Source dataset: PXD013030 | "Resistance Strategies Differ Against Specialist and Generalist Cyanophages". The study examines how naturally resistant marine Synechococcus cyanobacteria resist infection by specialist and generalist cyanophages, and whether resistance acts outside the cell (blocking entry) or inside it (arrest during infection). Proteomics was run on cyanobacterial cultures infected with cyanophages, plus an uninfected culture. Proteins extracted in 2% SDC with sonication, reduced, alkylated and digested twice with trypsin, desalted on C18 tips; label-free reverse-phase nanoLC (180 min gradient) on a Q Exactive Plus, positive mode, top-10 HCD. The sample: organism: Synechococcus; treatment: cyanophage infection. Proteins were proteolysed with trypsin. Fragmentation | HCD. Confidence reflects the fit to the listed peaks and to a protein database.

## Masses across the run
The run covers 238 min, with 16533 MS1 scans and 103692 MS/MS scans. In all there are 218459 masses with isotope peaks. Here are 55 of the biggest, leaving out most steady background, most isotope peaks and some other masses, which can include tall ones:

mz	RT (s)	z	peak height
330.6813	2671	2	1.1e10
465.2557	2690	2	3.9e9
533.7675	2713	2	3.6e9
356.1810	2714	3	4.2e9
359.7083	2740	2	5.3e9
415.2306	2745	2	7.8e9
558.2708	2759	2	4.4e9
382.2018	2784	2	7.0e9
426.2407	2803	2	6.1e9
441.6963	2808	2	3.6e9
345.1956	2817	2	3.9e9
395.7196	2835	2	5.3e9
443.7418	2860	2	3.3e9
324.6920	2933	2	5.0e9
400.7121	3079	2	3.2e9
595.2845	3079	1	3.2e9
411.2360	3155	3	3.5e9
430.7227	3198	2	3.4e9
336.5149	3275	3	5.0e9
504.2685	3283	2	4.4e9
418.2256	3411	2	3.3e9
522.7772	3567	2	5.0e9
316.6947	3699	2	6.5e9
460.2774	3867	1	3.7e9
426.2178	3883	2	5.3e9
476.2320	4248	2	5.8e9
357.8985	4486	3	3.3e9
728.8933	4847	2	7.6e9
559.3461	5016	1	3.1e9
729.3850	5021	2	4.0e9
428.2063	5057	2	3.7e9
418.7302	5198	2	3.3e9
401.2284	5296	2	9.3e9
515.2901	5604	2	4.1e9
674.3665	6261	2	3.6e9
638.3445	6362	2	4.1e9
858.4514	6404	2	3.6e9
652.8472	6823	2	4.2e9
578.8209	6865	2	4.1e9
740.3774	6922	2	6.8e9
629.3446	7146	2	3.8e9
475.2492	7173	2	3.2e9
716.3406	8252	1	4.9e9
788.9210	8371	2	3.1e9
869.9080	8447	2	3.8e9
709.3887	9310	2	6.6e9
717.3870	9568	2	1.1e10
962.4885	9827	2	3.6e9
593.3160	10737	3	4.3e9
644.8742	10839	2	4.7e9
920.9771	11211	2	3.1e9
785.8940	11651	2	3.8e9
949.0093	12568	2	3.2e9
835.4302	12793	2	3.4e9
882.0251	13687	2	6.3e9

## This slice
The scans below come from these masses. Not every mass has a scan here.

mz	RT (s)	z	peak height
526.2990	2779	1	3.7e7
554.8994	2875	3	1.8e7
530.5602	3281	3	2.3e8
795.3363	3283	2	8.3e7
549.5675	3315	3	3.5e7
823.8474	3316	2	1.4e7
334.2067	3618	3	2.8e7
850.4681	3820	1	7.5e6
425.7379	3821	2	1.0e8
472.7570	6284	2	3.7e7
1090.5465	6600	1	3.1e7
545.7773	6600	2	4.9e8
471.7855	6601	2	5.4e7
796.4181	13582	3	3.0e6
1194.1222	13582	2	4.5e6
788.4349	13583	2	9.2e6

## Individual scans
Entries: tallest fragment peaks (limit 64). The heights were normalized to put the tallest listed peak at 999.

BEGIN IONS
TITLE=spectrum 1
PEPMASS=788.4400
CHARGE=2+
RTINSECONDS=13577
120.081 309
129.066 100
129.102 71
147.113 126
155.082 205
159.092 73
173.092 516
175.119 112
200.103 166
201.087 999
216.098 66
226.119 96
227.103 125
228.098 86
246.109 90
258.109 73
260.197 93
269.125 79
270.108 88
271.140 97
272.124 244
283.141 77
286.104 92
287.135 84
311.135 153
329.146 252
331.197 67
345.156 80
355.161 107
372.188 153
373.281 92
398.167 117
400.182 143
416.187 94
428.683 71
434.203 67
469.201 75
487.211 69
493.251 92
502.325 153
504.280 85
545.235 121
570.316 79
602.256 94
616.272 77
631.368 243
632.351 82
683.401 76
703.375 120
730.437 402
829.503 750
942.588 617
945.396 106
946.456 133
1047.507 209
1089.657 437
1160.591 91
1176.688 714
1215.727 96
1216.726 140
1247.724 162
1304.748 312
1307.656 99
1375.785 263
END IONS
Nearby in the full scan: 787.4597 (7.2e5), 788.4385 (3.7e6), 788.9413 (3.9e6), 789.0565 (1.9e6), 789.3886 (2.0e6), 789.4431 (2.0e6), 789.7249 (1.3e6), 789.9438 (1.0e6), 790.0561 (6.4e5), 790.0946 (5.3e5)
Candidates, best first:
1. AEAGASFIVVEELLK, 99%
Fragment assignments: b2 at 201.087; y7 at 829.503; y10 at 1176.688; y8 at 942.588; a2 at 173.092; y9 at 1089.657; y6 at 730.437; y12 at 1304.748; imm(F) at 120.081; y13 at 1375.785; b4 at 329.146; b3 at 272.124; y5 at 631.368; AGA internal at 200.103; y11 at 1247.724; a5 at 372.188; b4-H2O at 311.135; y4 at 502.325; b5 at 400.182; y1 at 147.113; AG internal at 129.066; y2 at 260.197; y3 at 373.281; AGAS internal at 287.135; b7-H2O at 616.272; b6-H2O at 469.201; EAG internal at 258.109; y1-H2O at 129.102; b6 at 487.211; GAS internal at 216.098

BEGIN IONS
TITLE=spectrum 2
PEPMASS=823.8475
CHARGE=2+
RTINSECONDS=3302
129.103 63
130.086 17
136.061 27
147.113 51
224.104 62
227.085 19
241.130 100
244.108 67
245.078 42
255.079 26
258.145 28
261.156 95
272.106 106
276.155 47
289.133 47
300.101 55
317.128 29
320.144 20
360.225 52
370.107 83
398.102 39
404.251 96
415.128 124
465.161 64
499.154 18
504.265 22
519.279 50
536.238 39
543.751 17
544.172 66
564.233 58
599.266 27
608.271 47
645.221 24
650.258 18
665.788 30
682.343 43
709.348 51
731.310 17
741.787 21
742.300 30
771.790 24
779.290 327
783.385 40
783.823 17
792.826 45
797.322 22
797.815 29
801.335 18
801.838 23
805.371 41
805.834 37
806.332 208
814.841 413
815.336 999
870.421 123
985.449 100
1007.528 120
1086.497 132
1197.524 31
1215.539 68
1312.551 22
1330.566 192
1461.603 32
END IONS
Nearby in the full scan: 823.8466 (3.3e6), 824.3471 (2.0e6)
Candidates, best first:
1. (cam)-QMDETDSTYDKEK, 35%
2. QM(cam)DETDSTYDKEK, 5%
Fragment assignments, taking the likeliest candidate: parent-NH3++ at 815.336; parent-H2O++ at 814.841; y11 at 1330.566; y9 at 1086.497; b3-NH3 at 415.128; y7 at 870.421; y8 at 985.449; y3 at 404.251; y10 at 1215.539; b4-NH3 at 544.172; y1-H2O at 129.103; b2-NH3 at 300.101; y1 at 147.113; y4 at 519.279; y2 at 276.155; a2 at 289.133; y10++ at 608.271; y5 at 682.343; DE internal at 245.078; y6 at 783.385; YDKE internal at 536.238; y12 at 1461.603; y10-H2O at 1197.524; y11++ at 665.788; b2 at 317.128; y2-H2O at 258.145; y10-H2O++ at 599.266; b5-NH3 at 645.221; y11-H2O at 1312.551; b12-H2O++ at 741.787; y12++ at 731.310; y1-NH3 at 130.086; y9++ at 543.751

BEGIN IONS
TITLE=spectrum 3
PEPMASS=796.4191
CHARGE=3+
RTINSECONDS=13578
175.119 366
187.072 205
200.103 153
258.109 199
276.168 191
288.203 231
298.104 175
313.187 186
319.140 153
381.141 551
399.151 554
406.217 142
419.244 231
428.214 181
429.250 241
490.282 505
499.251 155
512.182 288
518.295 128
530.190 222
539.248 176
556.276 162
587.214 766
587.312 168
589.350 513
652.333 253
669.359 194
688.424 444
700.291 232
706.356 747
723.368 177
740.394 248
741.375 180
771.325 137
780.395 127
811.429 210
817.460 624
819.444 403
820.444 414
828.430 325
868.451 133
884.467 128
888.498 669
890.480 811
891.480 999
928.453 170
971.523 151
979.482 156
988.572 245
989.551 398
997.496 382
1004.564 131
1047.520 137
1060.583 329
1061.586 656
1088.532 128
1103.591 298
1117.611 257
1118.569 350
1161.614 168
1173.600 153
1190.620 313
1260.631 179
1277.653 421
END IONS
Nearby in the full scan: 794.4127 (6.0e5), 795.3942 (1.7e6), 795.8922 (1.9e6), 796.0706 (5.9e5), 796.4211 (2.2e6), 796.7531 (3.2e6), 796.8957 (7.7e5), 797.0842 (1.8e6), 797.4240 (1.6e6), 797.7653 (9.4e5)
Candidates, best first:
1. QAIDQLAAGELSSNTAEVVAMLR, 90%
Fragment assignments: y8 at 888.498; y7 at 817.460; y5 at 589.350; y4 at 490.282; y6 at 688.424; y12 at 1277.653; y9 at 989.551; b10 at 997.496; y1 at 175.119; y11 at 1190.620; y10 at 1103.591; b6-NH3 at 652.333; b7 at 740.394; y2 at 288.203; y3 at 419.244; b8 at 811.429; GE internal at 187.072; AGE internal at 258.109; b6 at 669.359; b3 at 313.187; b4 at 428.214; y12-NH3 at 1260.631; b7-NH3 at 723.368; b5-NH3 at 539.248; b5 at 556.276; b10-H2O at 979.482; b2 at 200.103; y11-NH3 at 1173.600; b9 at 868.451; y15-NH3++ at 780.395

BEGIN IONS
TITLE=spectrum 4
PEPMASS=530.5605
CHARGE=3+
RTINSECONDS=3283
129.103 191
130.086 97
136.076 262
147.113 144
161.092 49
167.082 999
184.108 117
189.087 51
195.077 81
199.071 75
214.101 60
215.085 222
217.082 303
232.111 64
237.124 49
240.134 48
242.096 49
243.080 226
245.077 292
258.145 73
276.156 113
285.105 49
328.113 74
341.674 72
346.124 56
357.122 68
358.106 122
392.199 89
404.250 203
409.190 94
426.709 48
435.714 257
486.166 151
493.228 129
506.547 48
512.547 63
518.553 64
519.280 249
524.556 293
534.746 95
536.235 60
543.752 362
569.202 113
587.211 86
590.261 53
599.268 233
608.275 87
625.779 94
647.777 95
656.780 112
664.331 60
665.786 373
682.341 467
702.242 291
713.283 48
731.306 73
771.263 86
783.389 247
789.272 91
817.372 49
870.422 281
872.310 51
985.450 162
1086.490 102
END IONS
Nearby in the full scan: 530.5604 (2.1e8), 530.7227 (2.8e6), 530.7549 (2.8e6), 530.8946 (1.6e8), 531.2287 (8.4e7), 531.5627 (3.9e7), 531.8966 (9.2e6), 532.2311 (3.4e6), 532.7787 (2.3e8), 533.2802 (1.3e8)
Candidates, best first:
1. QMDETDSTYDKEK, 99%
Fragment assignments: y5 at 682.341; y11++ at 665.786; y9++ at 543.752; TD internal at 217.082; parent-H2O+++ at 524.556; DE internal at 245.077; b6-H2O at 702.242; y7 at 870.422; imm(Y) at 136.076; y7++ at 435.714; y4 at 519.280; y6 at 783.389; y10-H2O++ at 599.268; b2-NH3 at 243.080; y3 at 404.250; y1-H2O at 129.103; y8 at 985.450; b4-H2O at 486.166; y1 at 147.113; y8++ at 493.228; b3-NH3 at 358.106; y2 at 276.156; y11-H2O++ at 656.780; y9 at 1086.490; y1-NH3 at 130.086; y9-H2O++ at 534.746; b7-H2O at 789.272; y6++ at 392.199; y10++ at 608.275; b5-H2O at 587.211; TD-H2O internal at 199.071; DET-H2O internal at 328.113; y12++ at 731.306; y2-H2O at 258.145; y5++ at 341.674; b3-H2O at 357.122; a2 at 232.111; y5-H2O at 664.331; YDKE internal at 536.235; DET internal at 346.124; ST internal at 189.087; ST-CO internal at 161.092; b2-H2O at 242.096; b12-H2O++ at 713.283; y7-H2O++ at 426.709

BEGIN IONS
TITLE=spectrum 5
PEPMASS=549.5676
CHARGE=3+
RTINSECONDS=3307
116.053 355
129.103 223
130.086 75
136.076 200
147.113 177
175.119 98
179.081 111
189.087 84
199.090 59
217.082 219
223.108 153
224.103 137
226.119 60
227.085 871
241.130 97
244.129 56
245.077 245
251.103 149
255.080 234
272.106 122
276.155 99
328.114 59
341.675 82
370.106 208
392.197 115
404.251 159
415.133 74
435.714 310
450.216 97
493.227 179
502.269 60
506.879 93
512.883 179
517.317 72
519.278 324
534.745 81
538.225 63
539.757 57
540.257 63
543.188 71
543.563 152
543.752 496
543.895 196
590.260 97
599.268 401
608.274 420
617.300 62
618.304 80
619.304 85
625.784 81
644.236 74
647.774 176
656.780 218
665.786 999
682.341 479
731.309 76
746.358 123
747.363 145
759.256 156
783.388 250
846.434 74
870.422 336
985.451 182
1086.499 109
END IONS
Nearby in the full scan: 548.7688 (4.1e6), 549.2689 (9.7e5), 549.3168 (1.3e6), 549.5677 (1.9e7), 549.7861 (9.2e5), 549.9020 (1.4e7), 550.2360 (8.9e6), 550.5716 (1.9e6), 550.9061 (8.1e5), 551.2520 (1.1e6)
Against scan 4, the neutral mass is about 57.02 Da heavier. The peaks in common include that scan's y7++, y8, y8++, y9, y9++, y10++, y11++ and y12++.
Candidates, best first:
1. (cam)-QMDETDSTYDKEK, 85%
Fragment assignments: y11++ at 665.786; y9++ at 543.752; y5 at 682.341; y10++ at 608.274; y10-H2O++ at 599.268; y7 at 870.422; y4 at 519.278; y7++ at 435.714; y6 at 783.388; DE internal at 245.077; y1-H2O at 129.103; TD internal at 217.082; y11-H2O++ at 656.780; imm(Y) at 136.076; parent-NH3+++ at 543.895; y8 at 985.451; y8++ at 493.227; y1 at 147.113; y3 at 404.251; b6-H2O at 759.256; parent-H2O+++ at 543.563; y6++ at 392.197; y9 at 1086.499; y2 at 276.155; ST internal at 189.087; y5++ at 341.675; y9-H2O++ at 534.745; y12++ at 731.309; y1-NH3 at 130.086; b5-H2O at 644.236; b3-NH3 at 415.133; b4-H2O at 543.188; DK internal at 244.129

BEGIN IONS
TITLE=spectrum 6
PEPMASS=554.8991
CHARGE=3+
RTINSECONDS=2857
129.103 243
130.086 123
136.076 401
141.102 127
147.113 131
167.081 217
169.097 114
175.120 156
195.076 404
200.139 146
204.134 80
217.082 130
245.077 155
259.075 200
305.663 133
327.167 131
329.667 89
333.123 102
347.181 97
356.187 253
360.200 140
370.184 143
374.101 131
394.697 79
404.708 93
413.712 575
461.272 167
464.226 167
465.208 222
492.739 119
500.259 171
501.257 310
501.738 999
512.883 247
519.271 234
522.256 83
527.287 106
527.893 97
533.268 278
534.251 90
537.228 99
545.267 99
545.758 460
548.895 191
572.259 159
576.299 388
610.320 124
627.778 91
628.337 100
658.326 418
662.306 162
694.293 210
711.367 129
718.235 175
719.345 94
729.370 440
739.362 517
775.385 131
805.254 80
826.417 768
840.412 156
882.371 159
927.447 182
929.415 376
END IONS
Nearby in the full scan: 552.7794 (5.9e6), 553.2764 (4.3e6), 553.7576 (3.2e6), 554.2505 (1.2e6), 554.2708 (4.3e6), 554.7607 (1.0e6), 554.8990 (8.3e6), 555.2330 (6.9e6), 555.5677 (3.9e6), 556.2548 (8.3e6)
Candidates, best first:
1. QM(ox)DETDSTYDK(cam)EK, 60%
2. QM(ox)DETDSTYDKE(cam)K, 10%
Fragment assignments, taking the likeliest candidate: y5 at 739.362; imm(Y) at 136.076; y4 at 576.299; y1-H2O at 129.103; y11++ at 694.293; b2-NH3 at 259.075; parent-H2O+++ at 548.895; y7 at 927.447; b6-H2O at 718.235; y3 at 461.272; y7++ at 464.226; y9++ at 572.259; y6 at 840.412; y5++ at 370.184; y1 at 147.113; b3-NH3 at 374.101; y1-NH3 at 130.086; y10-H2O++ at 627.778; b7-H2O at 805.254

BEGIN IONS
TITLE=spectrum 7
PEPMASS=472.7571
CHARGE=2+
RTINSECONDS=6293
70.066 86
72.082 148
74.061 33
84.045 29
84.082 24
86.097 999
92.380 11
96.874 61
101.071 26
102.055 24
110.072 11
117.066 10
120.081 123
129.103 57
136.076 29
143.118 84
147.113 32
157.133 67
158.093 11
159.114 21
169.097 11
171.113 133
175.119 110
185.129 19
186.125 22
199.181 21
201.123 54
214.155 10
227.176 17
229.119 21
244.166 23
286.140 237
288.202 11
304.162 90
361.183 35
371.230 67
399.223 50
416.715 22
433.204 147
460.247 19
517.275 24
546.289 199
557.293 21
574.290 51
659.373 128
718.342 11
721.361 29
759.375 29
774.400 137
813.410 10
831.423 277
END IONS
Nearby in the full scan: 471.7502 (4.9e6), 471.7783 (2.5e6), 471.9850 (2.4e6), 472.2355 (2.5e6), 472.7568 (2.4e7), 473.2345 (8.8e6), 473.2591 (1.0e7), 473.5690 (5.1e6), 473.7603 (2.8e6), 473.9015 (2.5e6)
Candidates, best first:
1. LGDLIEER, 99%
Fragment assignments: imm(L/I) at 86.097; y7 at 831.423; b3 at 286.140; y4 at 546.289; y3 at 433.204; y6 at 774.400; b2 at 171.113; y5 at 659.373; y1 at 175.119; y2 at 304.162; a2 at 143.118; a4 at 371.230; DL-CO internal at 201.123; b4 at 399.223; imm(E-H2O) at 84.045; imm(E) at 102.055; LI-CO internal at 199.181; DL internal at 229.119; LI internal at 227.176; y1-NH3 at 158.093; y7-H2O at 813.410

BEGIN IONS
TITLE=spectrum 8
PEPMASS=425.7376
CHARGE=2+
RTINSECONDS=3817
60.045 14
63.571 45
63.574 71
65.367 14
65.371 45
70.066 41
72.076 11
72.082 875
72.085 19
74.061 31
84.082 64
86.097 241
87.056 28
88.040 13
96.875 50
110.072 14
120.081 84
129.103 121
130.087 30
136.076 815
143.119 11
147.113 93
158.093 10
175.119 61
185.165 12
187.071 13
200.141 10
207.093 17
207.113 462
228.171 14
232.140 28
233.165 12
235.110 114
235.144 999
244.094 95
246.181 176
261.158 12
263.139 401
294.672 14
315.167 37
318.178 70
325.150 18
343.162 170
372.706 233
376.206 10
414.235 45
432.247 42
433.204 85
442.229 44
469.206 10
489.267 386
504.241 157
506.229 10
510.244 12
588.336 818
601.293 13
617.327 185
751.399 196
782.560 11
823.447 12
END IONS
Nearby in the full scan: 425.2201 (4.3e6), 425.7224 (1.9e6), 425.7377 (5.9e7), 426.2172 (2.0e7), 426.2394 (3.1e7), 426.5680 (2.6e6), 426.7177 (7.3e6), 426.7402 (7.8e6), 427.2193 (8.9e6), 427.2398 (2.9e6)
Candidates, best first:
1. VYVGGEVK, 98%
Fragment assignments: a2 at 235.144; imm(V) at 72.082; y6 at 588.336; imm(Y) at 136.076; b2 at 263.139; y5 at 489.267; y7 at 751.399; y2 at 246.181; VGGE internal at 343.162; y1-H2O at 129.103; GGE internal at 244.094; y1 at 147.113; imm(K-NH3) at 84.082; y4-H2O at 414.235; y4 at 432.247; y1-NH3 at 130.087; y6++ at 294.672; y2-H2O at 228.171; GE internal at 187.071; y7++ at 376.206
Further peaks fit a co-eluting peptide: SFIADGNK (2+, m/z 426.22): b2 at 235.110; y2 at 261.158; y3 at 318.178; y4 at 433.204; y5 at 504.241; y6 at 617.327

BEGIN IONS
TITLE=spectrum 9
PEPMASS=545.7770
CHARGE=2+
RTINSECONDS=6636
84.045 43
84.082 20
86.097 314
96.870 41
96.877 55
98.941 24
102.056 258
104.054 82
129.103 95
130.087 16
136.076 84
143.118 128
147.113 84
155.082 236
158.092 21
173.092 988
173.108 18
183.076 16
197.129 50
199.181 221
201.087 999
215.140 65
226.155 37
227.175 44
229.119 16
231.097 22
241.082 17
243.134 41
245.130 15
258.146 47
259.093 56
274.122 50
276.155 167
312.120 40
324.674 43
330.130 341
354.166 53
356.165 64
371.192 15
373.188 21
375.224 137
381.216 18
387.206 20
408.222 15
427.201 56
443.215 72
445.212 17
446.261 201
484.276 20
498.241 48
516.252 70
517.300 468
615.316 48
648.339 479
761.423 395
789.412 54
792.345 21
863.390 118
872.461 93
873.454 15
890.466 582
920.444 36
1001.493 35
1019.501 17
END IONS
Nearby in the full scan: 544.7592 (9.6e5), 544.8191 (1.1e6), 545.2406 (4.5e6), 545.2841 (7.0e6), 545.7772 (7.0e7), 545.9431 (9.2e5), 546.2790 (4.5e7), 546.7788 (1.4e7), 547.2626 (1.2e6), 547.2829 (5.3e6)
Candidates, best first:
1. AEELMAAVEK, 99%
Fragment assignments: b2 at 201.087; a2 at 173.092; y8 at 890.466; y6 at 648.339; y5 at 517.300; y7 at 761.423; b3 at 330.130; imm(L/I) at 86.097; imm(E) at 102.056; y4 at 446.261; y2 at 276.155; y3 at 375.224; y1-H2O at 129.103; y8-H2O at 872.461; y1 at 147.113; imm(M) at 104.054; b4 at 443.215; EL-CO internal at 215.140; EE internal at 259.093; MAA internal at 274.122; y2-H2O at 258.146; imm(E-H2O) at 84.045; y6++ at 324.674; EL internal at 243.134; b3-H2O at 312.120; y9-H2O at 1001.493; EE-CO internal at 231.097; MAAV internal at 373.188; imm(K-NH3) at 84.082; LMAA internal at 387.206; y7++ at 381.216; ELMA internal at 445.212; y9 at 1019.501; EE-H2O internal at 241.082; y1-NH3 at 130.087; VE internal at 229.119; b2-H2O at 183.076; AAVE internal at 371.192; LM internal at 245.130

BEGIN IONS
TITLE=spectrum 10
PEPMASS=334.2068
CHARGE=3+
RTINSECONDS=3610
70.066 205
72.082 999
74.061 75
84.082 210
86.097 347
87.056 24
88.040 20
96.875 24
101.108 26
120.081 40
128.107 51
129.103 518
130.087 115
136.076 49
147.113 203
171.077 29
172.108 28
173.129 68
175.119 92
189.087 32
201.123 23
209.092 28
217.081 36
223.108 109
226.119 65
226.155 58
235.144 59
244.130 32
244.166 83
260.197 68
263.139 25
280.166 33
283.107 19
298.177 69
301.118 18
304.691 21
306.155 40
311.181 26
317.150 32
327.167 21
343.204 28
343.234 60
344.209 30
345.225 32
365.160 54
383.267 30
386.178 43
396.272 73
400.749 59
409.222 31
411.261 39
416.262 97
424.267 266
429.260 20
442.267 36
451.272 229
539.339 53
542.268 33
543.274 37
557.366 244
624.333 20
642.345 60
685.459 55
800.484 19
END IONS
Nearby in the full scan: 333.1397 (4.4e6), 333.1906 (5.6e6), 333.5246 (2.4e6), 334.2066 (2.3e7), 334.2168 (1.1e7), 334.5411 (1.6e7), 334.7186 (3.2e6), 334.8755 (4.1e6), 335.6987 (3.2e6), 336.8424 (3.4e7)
Candidates, best first:
1. VTDKPSIIK, 99%
Fragment assignments: imm(V) at 72.082; y1-H2O at 129.103; imm(L/I) at 86.097; y5 at 557.366; y8++ at 451.272; imm(K-NH3) at 84.082; imm(P) at 70.066; y1 at 147.113; y1-NH3 at 130.087; y1++ at 74.061; PSI internal at 298.177; a2 at 173.129; y2 at 260.197; y6++ at 343.234; y7++ at 400.749; KP internal at 226.155; y6 at 685.459; b6-NH3++ at 306.155; PSII internal at 411.261; y8-H2O++ at 442.267; TD internal at 217.081; PSI-H2O internal at 280.166; DK internal at 244.130; TD-CO internal at 189.087; imm(K) at 101.108; b2 at 201.123; imm(D) at 88.040; y7 at 800.484

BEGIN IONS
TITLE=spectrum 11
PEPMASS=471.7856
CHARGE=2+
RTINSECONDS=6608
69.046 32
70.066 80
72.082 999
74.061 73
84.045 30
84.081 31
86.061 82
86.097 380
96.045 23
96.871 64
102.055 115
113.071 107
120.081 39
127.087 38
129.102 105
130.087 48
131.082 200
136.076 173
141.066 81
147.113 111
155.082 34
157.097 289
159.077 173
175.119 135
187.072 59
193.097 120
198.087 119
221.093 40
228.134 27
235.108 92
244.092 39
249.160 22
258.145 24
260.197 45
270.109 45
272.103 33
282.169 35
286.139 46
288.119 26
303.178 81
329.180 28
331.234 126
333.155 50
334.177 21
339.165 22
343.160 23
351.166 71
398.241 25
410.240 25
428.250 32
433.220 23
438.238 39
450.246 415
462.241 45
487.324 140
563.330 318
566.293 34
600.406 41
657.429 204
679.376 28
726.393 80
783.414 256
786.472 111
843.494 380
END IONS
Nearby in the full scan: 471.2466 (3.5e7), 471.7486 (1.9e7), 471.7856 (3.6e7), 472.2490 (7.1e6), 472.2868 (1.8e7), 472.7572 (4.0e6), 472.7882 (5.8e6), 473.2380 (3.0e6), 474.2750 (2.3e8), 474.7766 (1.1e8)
Candidates, best first:
1. VGEGLGVAIK, 99%
Fragment assignments: imm(V) at 72.082; imm(L/I) at 86.097; y9 at 843.494; b2 at 157.097; y7 at 657.429; y5 at 487.324; y3 at 331.234; imm(E) at 102.055; y1 at 147.113; y8 at 786.472; a2 at 129.102; GE internal at 187.072; y1-NH3 at 130.087; b3 at 286.139; y2 at 260.197; y6 at 600.406; b5-H2O at 438.238; GEG internal at 244.092; imm(K-NH3) at 84.081; imm(E-H2O) at 84.045; GLG internal at 228.134; a3 at 258.145; b4 at 343.160
Further peaks fit a co-eluting peptide: GTGYLFQR (2+, m/z 471.25): b2 at 159.077; y1 at 175.119; y2 at 303.178; y3 at 450.246; y4 at 563.330; y5 at 726.393; y6 at 783.414

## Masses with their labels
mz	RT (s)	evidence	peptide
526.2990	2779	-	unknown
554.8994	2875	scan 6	QM(ox)DETDSTYDK(cam)EK (uncertain)
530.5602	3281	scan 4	QMDETDSTYDKEK
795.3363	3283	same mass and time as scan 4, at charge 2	QMDETDSTYDKEK
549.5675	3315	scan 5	(cam)-QMDETDSTYDKEK
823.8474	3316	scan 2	(cam)-QMDETDSTYDKEK (only a guess)
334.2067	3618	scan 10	VTDKPSIIK
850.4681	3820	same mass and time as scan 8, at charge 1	VYVGGEVK
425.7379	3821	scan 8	VYVGGEVK
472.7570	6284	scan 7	LGDLIEER
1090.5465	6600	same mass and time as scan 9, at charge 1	AEELMAAVEK
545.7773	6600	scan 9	AEELMAAVEK
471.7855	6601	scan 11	VGEGLGVAIK
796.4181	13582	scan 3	QAIDQLAAGELSSNTAEVVAMLR
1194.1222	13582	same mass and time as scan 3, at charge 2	QAIDQLAAGELSSNTAEVVAMLR
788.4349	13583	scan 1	AEAGASFIVVEELLK